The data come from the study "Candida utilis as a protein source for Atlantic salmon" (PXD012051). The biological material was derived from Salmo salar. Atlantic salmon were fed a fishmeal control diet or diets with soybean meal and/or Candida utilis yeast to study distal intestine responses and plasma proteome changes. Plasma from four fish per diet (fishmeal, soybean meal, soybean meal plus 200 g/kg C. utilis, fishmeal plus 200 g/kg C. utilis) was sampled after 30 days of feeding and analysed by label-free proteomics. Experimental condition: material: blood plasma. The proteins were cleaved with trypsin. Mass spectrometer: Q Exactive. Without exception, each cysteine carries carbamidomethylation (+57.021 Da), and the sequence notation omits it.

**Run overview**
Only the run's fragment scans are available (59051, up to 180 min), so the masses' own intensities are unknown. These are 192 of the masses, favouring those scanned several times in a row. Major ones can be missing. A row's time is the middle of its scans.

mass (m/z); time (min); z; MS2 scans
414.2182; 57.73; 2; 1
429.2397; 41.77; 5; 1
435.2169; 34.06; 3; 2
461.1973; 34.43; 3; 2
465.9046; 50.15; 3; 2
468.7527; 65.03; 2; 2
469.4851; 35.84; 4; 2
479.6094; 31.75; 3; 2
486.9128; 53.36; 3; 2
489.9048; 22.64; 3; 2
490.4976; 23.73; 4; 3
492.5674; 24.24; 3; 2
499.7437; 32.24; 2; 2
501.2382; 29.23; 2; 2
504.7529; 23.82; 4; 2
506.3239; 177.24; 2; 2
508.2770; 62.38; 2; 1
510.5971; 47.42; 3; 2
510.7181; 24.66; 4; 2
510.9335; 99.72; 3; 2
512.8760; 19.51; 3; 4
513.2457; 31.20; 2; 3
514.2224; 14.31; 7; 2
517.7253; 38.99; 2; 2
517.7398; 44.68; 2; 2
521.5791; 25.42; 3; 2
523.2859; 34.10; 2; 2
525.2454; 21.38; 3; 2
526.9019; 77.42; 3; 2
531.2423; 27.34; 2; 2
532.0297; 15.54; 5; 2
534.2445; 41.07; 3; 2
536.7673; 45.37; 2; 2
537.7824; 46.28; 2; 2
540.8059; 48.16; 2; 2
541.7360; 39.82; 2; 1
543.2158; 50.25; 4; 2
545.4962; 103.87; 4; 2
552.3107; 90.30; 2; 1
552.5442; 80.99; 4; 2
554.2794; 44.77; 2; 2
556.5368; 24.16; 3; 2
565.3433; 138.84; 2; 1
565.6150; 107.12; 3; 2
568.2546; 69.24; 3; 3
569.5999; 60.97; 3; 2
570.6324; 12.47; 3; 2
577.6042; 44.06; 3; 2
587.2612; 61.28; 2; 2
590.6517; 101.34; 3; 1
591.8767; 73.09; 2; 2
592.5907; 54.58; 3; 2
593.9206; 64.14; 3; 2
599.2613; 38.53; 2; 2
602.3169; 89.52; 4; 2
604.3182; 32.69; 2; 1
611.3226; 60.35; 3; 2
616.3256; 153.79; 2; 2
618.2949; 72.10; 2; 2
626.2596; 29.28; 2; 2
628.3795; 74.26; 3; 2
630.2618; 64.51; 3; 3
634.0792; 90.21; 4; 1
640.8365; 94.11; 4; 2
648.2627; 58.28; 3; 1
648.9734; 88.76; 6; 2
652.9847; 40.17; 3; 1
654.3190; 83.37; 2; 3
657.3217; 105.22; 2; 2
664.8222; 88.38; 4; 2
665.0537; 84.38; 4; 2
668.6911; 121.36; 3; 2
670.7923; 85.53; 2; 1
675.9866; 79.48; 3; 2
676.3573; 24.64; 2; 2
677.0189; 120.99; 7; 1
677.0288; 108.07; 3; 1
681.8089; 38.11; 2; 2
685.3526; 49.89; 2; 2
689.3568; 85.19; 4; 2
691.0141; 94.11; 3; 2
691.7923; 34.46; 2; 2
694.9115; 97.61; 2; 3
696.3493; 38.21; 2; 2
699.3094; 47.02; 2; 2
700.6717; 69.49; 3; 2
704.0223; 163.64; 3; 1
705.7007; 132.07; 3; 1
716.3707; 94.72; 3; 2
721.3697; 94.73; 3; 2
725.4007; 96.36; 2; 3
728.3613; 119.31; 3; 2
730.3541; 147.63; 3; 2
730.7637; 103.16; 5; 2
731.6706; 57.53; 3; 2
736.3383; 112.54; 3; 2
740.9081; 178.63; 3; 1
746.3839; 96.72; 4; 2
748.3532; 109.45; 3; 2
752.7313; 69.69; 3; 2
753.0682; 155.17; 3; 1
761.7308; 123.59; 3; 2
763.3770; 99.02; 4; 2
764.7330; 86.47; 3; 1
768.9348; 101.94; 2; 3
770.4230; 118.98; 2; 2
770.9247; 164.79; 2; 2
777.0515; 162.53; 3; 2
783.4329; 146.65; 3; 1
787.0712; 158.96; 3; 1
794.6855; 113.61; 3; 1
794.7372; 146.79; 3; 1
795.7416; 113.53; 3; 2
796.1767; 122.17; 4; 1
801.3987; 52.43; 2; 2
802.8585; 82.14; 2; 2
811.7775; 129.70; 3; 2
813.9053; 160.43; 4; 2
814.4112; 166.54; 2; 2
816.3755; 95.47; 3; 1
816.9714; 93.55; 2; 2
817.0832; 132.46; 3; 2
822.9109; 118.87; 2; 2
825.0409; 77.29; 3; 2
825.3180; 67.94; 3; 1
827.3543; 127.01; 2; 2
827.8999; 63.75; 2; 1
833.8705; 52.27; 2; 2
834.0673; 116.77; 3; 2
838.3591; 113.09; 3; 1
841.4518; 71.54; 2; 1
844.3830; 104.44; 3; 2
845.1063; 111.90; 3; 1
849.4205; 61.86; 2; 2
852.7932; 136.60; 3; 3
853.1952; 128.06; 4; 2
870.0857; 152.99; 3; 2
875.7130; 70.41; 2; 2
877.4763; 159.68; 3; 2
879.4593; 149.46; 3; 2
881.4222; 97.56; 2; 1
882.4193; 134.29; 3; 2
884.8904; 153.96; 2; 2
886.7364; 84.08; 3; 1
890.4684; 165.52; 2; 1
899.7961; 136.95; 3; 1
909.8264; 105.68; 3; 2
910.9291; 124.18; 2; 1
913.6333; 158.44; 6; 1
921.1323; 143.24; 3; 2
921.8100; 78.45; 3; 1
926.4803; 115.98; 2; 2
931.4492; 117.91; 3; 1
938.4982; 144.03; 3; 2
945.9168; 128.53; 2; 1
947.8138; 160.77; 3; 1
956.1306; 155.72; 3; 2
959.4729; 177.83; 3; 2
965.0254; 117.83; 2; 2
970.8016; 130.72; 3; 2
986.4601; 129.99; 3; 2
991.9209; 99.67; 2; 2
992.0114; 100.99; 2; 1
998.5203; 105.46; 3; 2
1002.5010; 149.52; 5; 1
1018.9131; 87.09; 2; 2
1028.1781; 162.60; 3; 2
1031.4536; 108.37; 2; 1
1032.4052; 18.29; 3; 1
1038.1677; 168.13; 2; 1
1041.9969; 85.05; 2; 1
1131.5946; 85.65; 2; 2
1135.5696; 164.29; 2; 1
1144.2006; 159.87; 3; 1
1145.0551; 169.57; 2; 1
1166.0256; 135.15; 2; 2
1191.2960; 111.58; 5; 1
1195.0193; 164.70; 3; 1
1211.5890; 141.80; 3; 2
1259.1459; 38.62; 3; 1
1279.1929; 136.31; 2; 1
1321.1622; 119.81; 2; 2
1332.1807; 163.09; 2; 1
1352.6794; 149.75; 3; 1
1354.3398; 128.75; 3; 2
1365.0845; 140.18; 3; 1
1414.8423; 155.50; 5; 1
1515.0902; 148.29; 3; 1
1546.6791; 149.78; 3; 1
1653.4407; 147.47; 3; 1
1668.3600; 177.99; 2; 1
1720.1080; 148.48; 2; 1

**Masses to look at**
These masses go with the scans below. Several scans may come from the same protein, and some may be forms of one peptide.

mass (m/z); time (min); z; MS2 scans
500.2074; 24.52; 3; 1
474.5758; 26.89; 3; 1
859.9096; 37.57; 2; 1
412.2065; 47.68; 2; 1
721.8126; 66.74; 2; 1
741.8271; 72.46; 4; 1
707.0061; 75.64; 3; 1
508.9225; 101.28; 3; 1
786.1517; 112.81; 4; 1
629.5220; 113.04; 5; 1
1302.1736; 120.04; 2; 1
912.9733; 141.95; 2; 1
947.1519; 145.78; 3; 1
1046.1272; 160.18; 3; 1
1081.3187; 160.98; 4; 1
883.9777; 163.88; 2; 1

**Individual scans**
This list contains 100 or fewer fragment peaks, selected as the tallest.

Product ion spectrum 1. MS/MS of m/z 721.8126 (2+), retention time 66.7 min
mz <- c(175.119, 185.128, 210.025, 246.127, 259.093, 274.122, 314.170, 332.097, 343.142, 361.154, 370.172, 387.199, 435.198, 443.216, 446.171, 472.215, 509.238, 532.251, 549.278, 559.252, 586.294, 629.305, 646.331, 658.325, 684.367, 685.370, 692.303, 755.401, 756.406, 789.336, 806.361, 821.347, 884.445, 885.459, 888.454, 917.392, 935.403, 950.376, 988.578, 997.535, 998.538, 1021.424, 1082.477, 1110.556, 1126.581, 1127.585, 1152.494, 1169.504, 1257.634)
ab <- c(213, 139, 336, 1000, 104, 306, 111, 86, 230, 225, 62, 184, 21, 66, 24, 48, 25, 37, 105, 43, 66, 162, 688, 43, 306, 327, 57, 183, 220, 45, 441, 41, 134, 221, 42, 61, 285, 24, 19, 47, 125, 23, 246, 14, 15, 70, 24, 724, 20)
Fragment assignments: y1 175.119, a2 246.127, b2 274.122, b3-H2O 343.142, b3 361.154, y3-NH3 435.198, internal-PPNY 472.215, y4-NH3 532.251, y4 549.278, y5-NH3 629.305, y5 646.331, y6-NH3 789.336, y6 806.361, y7-H2O 917.392, y7 935.403, y8 1082.477, y9 1169.504
Possible sequences:
* CLSFECPPNYR: very high, 99%
From: Fibulin-1 (FBLN1, B5X3N0)

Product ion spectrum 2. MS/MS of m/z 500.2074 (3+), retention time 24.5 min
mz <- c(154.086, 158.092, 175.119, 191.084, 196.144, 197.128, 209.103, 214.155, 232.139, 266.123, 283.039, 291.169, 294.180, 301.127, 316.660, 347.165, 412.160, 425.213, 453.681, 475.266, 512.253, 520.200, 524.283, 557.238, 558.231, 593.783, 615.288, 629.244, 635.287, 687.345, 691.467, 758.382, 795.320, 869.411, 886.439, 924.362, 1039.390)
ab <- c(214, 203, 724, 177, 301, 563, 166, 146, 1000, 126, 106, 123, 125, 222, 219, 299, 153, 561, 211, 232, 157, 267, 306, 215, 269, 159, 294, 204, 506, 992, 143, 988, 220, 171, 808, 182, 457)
Fragment assignments: y1-NH3 158.092, y1 175.119, a2 214.155, y2 232.139, y3 347.165, y7-H2O^2 453.681, y4 475.266, y8^2 520.200, b5-H2O 557.238, y5 635.287, y6 795.320, y7 924.362, y8 1039.390
Possible sequences:
* QISMDECCKDGR: very high, 99%
From: Fibulin-1 (FBLN1, B5X3N0)
Probably mixed in: GKEYHQAYVSYR (3+), giving y3 425.213, y4 524.283, b5 615.288, y5 687.345, y6 758.382, y7 886.439

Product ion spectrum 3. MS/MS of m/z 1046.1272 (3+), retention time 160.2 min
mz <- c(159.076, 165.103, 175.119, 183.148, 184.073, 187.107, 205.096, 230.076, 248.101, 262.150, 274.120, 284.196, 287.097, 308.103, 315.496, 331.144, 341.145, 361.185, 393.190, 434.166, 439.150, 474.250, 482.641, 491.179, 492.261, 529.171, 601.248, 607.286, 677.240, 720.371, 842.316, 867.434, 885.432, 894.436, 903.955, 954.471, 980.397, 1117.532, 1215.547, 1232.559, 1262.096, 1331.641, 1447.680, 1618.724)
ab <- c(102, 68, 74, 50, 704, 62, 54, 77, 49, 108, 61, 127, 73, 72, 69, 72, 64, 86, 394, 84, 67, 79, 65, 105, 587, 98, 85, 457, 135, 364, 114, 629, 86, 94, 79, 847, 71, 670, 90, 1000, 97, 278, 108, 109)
Fragment assignments: a2 159.076, y1 175.119, internal-GF 205.096, internal-ND 230.076, y2 262.150, internal-CL 274.120, internal-GND 287.097, internal-CLG 331.144, y3 393.190, internal-FGND 434.166, y4-H2O 474.250, y4 492.261, b6-NH3 529.171, y5 607.286, y6 720.371, y7 867.434, y8 954.471, y9 1117.532, y10 1232.559
Possible sequences:
* DAMGGNM[+15.9949]SLFCLGFGNDVDYSFLDVMSR selected as M+2: moderate, 70%
* DAM[+15.9949]GGNMSLFCLGFGNDVDYSFLDVMSR selected as M+2: very low, 20%
* other: very low, 10%
These differ only in where the modification sits.
From: Inter-alpha-trypsin inhibitor heavy chain H3 (LOC106565822, A0A1S3LD30)

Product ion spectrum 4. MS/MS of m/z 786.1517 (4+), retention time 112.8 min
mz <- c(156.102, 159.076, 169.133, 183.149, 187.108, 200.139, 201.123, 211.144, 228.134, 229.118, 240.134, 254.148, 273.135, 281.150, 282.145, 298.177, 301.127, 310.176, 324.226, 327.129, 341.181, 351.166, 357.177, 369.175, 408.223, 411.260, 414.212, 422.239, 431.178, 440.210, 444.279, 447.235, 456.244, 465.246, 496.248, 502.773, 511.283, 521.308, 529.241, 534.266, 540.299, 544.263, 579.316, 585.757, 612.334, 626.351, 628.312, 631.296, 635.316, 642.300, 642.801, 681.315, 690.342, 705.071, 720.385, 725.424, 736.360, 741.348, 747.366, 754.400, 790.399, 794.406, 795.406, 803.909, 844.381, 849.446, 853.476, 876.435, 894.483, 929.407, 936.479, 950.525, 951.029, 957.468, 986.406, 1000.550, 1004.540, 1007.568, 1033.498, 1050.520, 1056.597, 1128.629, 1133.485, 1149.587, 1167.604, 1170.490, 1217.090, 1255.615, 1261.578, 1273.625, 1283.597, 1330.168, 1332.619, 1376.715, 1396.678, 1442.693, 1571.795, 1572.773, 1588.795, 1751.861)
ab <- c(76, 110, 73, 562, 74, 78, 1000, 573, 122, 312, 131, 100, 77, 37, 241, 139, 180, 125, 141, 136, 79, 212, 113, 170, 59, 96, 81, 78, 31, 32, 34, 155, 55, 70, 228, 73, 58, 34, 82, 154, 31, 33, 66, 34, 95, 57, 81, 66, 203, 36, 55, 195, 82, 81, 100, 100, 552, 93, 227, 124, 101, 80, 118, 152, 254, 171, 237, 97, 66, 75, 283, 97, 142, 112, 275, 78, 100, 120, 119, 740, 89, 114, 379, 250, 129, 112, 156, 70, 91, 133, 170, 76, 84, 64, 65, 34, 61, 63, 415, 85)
Fragment assignments: a2 201.123, b2 229.118, b3-H2O 282.145, internal-SPL 298.177, y2 310.176, internal-PLL 324.226, internal-PDN 327.129, b4-H2O 369.175, internal-SPLL 411.260, internal-LHY 414.212, internal-SEVD 431.178, internal-PDNL 440.210, y3 447.235, internal-VDLH 465.246, internal-DLHY 529.241, y4 534.266, internal-PLLSE 540.299, b6-H2O 579.316, y5 635.316, y6 736.360, y7 849.446, y15^2 876.435, y8 936.479, y9-NH3 1033.498, y9 1050.520, y10 1149.587, y12 1376.715, y14 1588.795, y15 1751.861
Possible sequences:
* EVASPLLSEVDLHYPDNLVNSLTTSHYK: high, 90%
From: Inter-alpha-trypsin inhibitor heavy chain H3 (LOC106565822, A0A1S3LD30)

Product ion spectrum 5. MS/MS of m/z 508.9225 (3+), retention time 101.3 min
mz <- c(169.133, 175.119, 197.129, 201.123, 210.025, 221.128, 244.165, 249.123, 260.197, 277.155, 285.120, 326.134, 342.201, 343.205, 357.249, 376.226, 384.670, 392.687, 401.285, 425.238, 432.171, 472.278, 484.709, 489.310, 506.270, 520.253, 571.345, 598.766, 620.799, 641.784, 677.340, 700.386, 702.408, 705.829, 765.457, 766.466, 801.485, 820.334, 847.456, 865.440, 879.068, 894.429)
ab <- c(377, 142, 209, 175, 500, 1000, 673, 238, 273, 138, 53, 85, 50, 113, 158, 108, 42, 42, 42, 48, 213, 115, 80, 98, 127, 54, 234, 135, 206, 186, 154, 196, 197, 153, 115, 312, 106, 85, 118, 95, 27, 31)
Fragment assignments: y2 244.165, b3-H2O 285.120, y3 357.249, internal-VDLP 425.238, b4 432.171, y4 472.278, y5 571.345, y6 700.386, y7 847.456
Possible sequences:
* SSQEVFFEVDLPK: very high, 99%
From: Inter-alpha-trypsin inhibitor heavy chain H3 (LOC106565822, A0A1S3LD30)

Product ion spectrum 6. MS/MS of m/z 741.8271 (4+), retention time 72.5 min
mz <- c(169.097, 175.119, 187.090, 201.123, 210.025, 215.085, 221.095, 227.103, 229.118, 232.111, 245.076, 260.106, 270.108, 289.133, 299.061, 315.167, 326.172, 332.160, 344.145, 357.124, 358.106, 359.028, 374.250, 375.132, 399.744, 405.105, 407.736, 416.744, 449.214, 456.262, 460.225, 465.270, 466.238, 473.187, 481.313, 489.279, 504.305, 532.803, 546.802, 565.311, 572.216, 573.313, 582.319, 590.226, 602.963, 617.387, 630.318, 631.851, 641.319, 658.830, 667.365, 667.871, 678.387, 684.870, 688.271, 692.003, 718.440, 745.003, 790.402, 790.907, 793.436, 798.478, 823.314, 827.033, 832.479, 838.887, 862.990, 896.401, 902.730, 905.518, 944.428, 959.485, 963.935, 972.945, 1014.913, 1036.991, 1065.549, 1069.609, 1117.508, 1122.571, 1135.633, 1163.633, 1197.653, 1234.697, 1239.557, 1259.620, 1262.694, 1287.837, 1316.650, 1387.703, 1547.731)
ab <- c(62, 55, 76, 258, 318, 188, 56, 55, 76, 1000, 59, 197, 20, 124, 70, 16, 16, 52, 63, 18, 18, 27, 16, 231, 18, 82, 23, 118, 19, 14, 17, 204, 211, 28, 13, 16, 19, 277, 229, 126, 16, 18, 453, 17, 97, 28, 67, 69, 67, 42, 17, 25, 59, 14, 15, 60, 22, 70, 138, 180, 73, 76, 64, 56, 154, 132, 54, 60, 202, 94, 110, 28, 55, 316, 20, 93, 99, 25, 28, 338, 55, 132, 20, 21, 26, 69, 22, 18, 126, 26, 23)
Fragment assignments: y1 175.119, internal-DI-CO 201.123, internal-DI 229.118, a2 232.111, internal-DE 245.076, b2 260.106, internal-GPD 270.108, internal-CK 289.133, internal-DID 344.145, b3-H2O 357.124, b3 375.132, internal-DEC 405.105, y4-NH3 449.214, y4 466.238, internal-DIDE 473.187, y5 565.311, internal-PDGACA 572.216, y11^2 630.318, y12^2 658.830, y6 678.387, y21^3 745.003, y8 905.518, y18^2 944.428, y19-H2O^2 963.935, y19^2 972.945, y20^2 1036.991, y9 1065.549, y10 1122.571, y11 1259.620, y12 1316.650, y13 1387.703, y14 1547.731
Possible sequences:
* CVDIDECKGPDGACAGHGCINLVGSFR: very high, 99%
From: Fibulin-1 (FBLN1, B5X3N0)

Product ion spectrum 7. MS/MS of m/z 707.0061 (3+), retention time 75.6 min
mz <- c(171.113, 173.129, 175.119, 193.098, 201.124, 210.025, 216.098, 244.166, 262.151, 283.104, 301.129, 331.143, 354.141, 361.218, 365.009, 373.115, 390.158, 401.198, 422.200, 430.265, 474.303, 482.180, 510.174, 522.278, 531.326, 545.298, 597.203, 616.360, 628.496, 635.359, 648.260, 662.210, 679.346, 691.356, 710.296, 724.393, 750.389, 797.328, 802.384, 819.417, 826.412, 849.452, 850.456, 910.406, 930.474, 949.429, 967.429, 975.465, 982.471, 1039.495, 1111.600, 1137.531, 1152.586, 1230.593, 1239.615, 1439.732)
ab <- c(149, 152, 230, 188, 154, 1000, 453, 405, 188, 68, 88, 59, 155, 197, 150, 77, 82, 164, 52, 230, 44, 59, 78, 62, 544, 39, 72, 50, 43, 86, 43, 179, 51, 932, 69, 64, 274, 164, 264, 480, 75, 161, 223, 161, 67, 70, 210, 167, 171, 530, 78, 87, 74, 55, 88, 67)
Fragment assignments: b2 171.113, internal-SL-CO 173.129, y1 175.119, internal-SL 201.124, y2 262.151, internal-CGL 331.143, y3 361.218, internal-PCD 373.115, y4 474.303, internal-PCDH 510.174, y5 531.326, y6 691.356, internal-PCDHSL 710.296, y7-NH3 802.384, y7 819.417, b9-H2O 949.429, b9 967.429, y8 982.471, y9 1039.495, b11 1137.531, y10 1152.586, y11 1239.615, y13 1439.732
Possible sequences:
* GLPCDHSLSLGYQCGLVSR: very high, 99%
From: a variant or close relative of Fibulin-1 (FBLN1, B5X3N0)

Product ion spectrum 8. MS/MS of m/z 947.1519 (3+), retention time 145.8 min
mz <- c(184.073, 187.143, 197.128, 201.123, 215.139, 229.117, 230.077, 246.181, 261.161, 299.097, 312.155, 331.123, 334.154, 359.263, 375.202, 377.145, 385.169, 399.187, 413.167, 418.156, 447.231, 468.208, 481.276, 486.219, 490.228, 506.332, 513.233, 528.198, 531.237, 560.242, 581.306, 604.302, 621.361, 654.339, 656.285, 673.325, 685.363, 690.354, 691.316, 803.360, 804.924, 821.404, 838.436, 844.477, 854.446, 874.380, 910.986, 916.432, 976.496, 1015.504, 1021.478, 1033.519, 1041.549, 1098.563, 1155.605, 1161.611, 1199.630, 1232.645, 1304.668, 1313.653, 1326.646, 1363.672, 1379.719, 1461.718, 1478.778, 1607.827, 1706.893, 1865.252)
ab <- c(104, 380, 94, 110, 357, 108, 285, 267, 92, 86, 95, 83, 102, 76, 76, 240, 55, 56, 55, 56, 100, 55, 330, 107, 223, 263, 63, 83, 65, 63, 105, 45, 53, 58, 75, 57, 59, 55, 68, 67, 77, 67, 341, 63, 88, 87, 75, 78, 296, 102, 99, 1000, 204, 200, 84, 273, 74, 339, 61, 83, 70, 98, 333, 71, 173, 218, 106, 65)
Fragment assignments: a2 187.143, b2-H2O 197.128, internal-SL 201.123, b2 215.139, internal-LD 229.117, internal-DN 230.077, y2 246.181, internal-FL 261.161, b3-H2O 312.155, internal-TDN 331.123, y3 359.263, internal-NFL 375.202, internal-DNF 377.145, internal-GPEE 413.167, internal-TDNS 418.156, internal-LDNF 490.228, y4 506.332, b5-H2O 513.233, b5 531.237, y10^2 581.306, y5 621.361, y12^2 690.354, y8 976.496, y9-H2O 1015.504, y9 1033.519, y19^2 1098.563, y10 1161.611, y11 1232.645, y24^2 1363.672, y12 1379.719, y13 1478.778, y15 1706.893
Possible sequences:
* LTDNSLDNFLVEVFAKGPEEDFIVK: very high, 99%
From: Inter-alpha-trypsin inhibitor heavy chain H3 (LOC106565822, A0A1S3LD30)

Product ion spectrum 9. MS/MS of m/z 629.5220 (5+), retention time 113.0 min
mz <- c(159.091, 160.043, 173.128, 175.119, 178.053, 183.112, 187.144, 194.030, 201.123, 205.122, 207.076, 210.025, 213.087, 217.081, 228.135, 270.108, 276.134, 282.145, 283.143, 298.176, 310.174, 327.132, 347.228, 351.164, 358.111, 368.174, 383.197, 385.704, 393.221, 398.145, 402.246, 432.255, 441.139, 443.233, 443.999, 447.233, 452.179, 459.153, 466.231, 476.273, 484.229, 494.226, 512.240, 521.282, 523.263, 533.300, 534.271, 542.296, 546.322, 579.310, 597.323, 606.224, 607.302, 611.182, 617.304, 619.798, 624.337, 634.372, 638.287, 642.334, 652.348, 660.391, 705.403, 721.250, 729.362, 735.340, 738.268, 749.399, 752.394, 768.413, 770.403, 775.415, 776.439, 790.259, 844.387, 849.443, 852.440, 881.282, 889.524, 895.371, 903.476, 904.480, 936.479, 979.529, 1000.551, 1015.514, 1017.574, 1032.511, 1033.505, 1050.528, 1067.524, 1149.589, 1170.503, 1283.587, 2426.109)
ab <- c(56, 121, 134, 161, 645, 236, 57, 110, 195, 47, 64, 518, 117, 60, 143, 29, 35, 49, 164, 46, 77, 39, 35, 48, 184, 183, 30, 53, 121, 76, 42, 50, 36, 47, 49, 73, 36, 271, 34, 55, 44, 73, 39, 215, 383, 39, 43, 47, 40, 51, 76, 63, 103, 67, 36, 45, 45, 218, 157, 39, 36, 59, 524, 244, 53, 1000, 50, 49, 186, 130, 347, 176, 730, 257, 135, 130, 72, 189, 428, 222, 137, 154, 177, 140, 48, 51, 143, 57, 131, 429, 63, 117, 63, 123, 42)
Fragment assignments: a2 201.123, b3-H2O 282.145, y2 310.174, y3 447.233, b5-H2O 466.231, y4 534.271, b6-H2O 579.310, b6 597.323, y5-H2O 617.304, y7 849.443, y8 936.479, y9-H2O 1032.511, y9-NH3 1033.505, y9 1050.528, y10 1149.589
Possible sequences:
* EVASPLLSEVDLHYPDNLVNSLTTSHYK selected as M+2: high, 85%
* other: very low, 15%
From: Inter-alpha-trypsin inhibitor heavy chain H3 (LOC106565822, A0A1S3LD30)

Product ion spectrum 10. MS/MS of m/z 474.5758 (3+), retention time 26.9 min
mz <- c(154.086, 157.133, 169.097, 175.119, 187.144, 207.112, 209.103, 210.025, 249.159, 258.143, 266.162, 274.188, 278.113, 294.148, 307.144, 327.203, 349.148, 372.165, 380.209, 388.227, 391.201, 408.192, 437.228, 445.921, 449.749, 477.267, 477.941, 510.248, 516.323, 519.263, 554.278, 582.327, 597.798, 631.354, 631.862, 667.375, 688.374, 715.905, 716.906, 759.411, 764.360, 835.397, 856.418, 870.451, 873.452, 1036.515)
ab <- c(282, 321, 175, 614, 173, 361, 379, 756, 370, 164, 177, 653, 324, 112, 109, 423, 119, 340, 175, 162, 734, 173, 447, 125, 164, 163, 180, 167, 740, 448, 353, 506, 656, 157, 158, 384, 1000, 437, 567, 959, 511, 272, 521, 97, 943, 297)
Fragment assignments: y1 175.119, internal-GIS 258.143, y2 274.188, internal-YN 278.113, internal-AYN 349.148, y7^2 380.209, y3 388.227, y8^2 437.228, y9-NH3^2 510.248, y4 516.323, y10^2 554.278, y11^2 597.798, y5 631.354, y6 688.374, y7 759.411, y8-NH3 856.418, y8 873.452, y9 1036.515
Possible sequences:
* GGISAYNAGDKNVR: very high, 99%
From: Lysozyme g (lysG, A6PZ97)

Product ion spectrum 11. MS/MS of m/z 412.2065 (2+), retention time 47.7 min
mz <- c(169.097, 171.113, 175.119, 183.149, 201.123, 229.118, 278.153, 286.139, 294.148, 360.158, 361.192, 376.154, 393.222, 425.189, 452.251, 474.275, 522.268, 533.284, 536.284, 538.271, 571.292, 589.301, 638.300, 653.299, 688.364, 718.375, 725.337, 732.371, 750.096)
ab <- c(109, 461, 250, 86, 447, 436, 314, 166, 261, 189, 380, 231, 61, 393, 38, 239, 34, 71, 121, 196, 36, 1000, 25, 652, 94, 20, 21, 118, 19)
Fragment assignments: b2 171.113, b3 286.139, y2 294.148, internal-DIM 360.158, y3-CH4SO 361.192, y3 425.189, y4-CH4SO 474.275, y4 538.271, y5-CH4SO 589.301, y5 653.299, y6-CH4SO 688.364
Possible sequences:
* AVDIMM[+15.9949]K: low, 55%
* AVDIM[+15.9949]MK: low, 40%
These differ only in where the modification sits.
From: Inter-alpha-trypsin inhibitor heavy chain H3 (LOC106565822, A0A1S3LD30)

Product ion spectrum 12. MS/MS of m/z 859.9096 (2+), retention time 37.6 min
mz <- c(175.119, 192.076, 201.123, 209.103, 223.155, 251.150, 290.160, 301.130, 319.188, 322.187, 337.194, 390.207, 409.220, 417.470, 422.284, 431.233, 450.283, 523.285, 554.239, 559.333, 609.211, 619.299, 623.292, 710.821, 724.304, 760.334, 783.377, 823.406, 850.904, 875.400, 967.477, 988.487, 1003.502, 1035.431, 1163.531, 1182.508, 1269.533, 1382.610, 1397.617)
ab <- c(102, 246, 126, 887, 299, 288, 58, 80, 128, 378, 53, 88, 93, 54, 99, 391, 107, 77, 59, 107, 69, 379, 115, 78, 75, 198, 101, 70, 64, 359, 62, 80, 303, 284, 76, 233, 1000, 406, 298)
Fragment assignments: y1 175.119, internal-IS 201.123, internal-AH 209.103, internal-HI-CO 223.155, internal-HI 251.150, b3-H2O 319.188, internal-AHI 322.187, b3 337.194, internal-AHIS 409.220, a4 422.284, y3 431.233, b4 450.283, y12^2 760.334, precursor-H2O^2 850.904, y7 875.400, y8 1035.431, y9 1182.508, y10 1269.533, y11 1382.610
Possible sequences:
* KAHISFCPTMDQQR: very high, 99%
From: Inter-alpha-trypsin inhibitor heavy chain H3 (LOC106565822, A0A1S3LD30)

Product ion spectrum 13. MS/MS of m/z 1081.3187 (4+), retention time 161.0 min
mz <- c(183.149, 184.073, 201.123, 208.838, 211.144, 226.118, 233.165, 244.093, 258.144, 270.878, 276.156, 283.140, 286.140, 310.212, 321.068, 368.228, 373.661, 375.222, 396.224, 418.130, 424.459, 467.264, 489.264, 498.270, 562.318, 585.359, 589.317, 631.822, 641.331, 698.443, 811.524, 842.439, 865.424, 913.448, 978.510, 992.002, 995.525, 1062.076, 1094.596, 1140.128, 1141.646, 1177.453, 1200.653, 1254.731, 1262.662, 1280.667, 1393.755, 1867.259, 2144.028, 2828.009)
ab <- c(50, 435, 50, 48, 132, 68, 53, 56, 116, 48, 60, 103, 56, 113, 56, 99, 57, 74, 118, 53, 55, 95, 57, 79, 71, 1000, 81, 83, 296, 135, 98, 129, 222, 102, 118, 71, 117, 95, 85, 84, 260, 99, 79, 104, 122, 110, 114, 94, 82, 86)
Fragment assignments: internal-LP-CO 183.149, internal-IS 201.123, internal-LP 211.144, internal-PQ 226.118, internal-NE 244.093, y2-H2O 258.144, y2 276.156, internal-PQG 283.140, internal-VAD 286.140, internal-PLV 310.212, y3 375.222, internal-PQGI 396.224, internal-PQGIA 467.264, b8-H2O^2 489.264, b8^2 498.270, y10-H2O^2 562.318, y5 585.359, b5-NH3 589.317, b11-H2O^2 631.822, y6 698.443, y7 811.524, b7-NH3 865.424, b8-NH3 978.510, b8 995.525, b9 1094.596, y10 1141.646, y11 1254.731, b11-H2O 1262.662, b11 1280.667, b12 1393.755
Possible sequences:
* QLVQHFEIVADIYEPQGIAFLDAYGTFISNELLPLVEK selected as M+2: high, 85%
* other: very low, 15%
From: Inter-alpha-trypsin inhibitor heavy chain H3 (LOC106565822, A0A1S3LD30)

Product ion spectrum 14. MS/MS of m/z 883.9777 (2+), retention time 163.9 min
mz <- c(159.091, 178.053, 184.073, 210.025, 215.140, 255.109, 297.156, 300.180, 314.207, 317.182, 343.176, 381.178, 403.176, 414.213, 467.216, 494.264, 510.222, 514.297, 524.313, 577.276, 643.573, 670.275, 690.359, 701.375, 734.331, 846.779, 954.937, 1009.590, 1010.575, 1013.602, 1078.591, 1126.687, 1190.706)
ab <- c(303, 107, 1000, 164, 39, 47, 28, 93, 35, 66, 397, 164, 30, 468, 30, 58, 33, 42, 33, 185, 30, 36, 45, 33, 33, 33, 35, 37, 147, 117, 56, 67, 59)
Fragment assignments: W immonium 159.091, internal-LT 215.140, internal-LLS 314.207, y3-CH4SO 317.182, b2 343.176, y3 381.178, b3 414.213, y4 494.264, b4 577.276, b5 690.359, y9-CH4SO 1013.602, y10-CH4SO 1126.687
Possible sequences:
* [+43.0058]-LWAYLTIQQLLSM[+15.9949]K: low, 40%
* other: low, 60%
From: Inter-alpha-trypsin inhibitor heavy chain H3 (LOC106565822, A0A1S3LD30), if the peptide is right

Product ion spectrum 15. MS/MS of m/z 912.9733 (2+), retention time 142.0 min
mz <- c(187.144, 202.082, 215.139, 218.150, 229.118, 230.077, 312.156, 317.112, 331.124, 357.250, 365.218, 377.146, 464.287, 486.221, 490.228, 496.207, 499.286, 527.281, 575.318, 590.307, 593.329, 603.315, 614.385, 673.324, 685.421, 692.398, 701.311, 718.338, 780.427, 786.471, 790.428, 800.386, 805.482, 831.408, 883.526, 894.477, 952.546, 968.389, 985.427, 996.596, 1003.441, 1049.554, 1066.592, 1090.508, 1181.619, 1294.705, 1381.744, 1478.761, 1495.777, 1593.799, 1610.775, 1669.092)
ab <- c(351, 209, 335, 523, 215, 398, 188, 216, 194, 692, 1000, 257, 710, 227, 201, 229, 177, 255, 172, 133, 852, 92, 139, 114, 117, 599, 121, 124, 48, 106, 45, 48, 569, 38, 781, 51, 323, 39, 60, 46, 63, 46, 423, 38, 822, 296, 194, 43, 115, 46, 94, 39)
Against scan 8, this peptide measures about 1014.50 Da lighter. Shared peaks include that scan's b2. Moved by the same mass: scan 8's y12 to 365.218 (y3 here), y13 to 464.287 (y4 here), y15 to 692.398 (y6 here).
Fragment assignments: a2 187.144, internal-NS 202.082, b2 215.139, y2 218.150, internal-LD 229.118, internal-DN 230.077, b3-H2O 312.156, internal-DNS 317.112, internal-TDN 331.124, y3 365.218, internal-DNF 377.146, y4 464.287, internal-LDNF 490.228, y5-H2O 575.318, y5 593.329, y6 692.398, y7 805.482, y8 952.546, b9-NH3 1003.441, y9 1066.592, y10 1181.619, y11 1294.705, y12 1381.744, y13-NH3 1478.761, y13 1495.777
Possible sequences:
* LTDNSLDNFLVEVFAK: very high, 99%
From: Inter-alpha-trypsin inhibitor heavy chain H3 (LOC106565822, A0A1S3LD30)

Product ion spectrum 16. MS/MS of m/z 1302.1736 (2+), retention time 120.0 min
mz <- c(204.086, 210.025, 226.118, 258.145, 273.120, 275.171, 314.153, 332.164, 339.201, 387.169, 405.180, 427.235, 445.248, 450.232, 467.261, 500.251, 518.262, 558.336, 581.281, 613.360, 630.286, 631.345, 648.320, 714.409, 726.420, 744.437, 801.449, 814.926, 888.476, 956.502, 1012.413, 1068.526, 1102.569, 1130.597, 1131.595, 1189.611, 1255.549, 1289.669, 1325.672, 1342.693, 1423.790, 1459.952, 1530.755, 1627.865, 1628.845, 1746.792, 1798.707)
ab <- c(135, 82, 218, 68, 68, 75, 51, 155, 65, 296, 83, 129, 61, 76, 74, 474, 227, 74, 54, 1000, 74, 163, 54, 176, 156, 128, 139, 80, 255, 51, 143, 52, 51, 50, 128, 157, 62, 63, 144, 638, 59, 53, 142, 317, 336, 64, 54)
Fragment assignments: internal-PQ 226.118, y2-NH3 258.145, y2 275.171, internal-SMI-H2O 314.153, internal-SMI 332.164, internal-PQI 339.201, b4-H2O 387.169, b4 405.180, internal-SMII 445.248, internal-PQIQ 467.261, b5-H2O 500.251, b5 518.262, y5 613.360, b6 631.345, y6 714.409, b7-H2O 726.420, b7 744.437, y7 801.449, y8 888.476, b11 1130.597, y11 1131.595, y13-NH3 1325.672, y13 1342.693, y15 1530.755
Possible sequences:
* SVSMIILLTDGMPNSGVSSTPQIQK: very high, 99%
From: Inter-alpha-trypsin inhibitor heavy chain H3 (LOC106565822, A0A1S3LD30)

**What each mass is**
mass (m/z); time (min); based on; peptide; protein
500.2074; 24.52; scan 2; QISMDECCKDGR; FBLN1
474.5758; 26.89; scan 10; GGISAYNAGDKNVR; lysG
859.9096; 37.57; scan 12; KAHISFCPTMDQQR; Inter-alpha-trypsin inhibitor heavy chain H3 (A0A1S3LD30)
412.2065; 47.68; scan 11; AVDIMM[+15.9949]K (site uncertain); Inter-alpha-trypsin inhibitor heavy chain H3 (A0A1S3LD30)
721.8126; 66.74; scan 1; CLSFECPPNYR; FBLN1
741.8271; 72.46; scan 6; CVDIDECKGPDGACAGHGCINLVGSFR; FBLN1
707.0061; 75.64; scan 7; GLPCDHSLSLGYQCGLVSR; a variant or close relative of FBLN1
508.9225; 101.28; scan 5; SSQEVFFEVDLPK; Inter-alpha-trypsin inhibitor heavy chain H3 (A0A1S3LD30)
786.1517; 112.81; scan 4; EVASPLLSEVDLHYPDNLVNSLTTSHYK; Inter-alpha-trypsin inhibitor heavy chain H3 (A0A1S3LD30)
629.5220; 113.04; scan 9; EVASPLLSEVDLHYPDNLVNSLTTSHYK selected as M+2; Inter-alpha-trypsin inhibitor heavy chain H3 (A0A1S3LD30)
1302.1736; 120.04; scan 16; SVSMIILLTDGMPNSGVSSTPQIQK; Inter-alpha-trypsin inhibitor heavy chain H3 (A0A1S3LD30)
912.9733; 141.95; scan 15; LTDNSLDNFLVEVFAK; Inter-alpha-trypsin inhibitor heavy chain H3 (A0A1S3LD30)
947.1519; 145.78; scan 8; LTDNSLDNFLVEVFAKGPEEDFIVK; Inter-alpha-trypsin inhibitor heavy chain H3 (A0A1S3LD30)
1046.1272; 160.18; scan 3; DAMGGNM[+15.9949]SLFCLGFGNDVDYSFLDVMSR selected as M+2 (site uncertain); Inter-alpha-trypsin inhibitor heavy chain H3 (A0A1S3LD30)
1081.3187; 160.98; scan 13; QLVQHFEIVADIYEPQGIAFLDAYGTFISNELLPLVEK selected as M+2; Inter-alpha-trypsin inhibitor heavy chain H3 (A0A1S3LD30)
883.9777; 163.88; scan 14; [+43.0058]-LWAYLTIQQLLSM[+15.9949]K (only a guess); Inter-alpha-trypsin inhibitor heavy chain H3 (A0A1S3LD30), if the peptide is right

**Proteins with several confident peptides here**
- Scans 1, 2, 6 and 7: 4 peptides of Fibulin-1 (FBLN1, B5X3N0) or of its close relatives.
- Scans 3, 4, 5, 8, 9, 11, 12, 13, 15 and 16: 9 peptides of Inter-alpha-trypsin inhibitor heavy chain H3 (LOC106565822, A0A1S3LD30). These scans cover residues 83-95, 187-224, 230-243, 379-385, 396-420, 424-451, 476-503 and 517-541 of its 909 residues. Scan 14 may belong here too.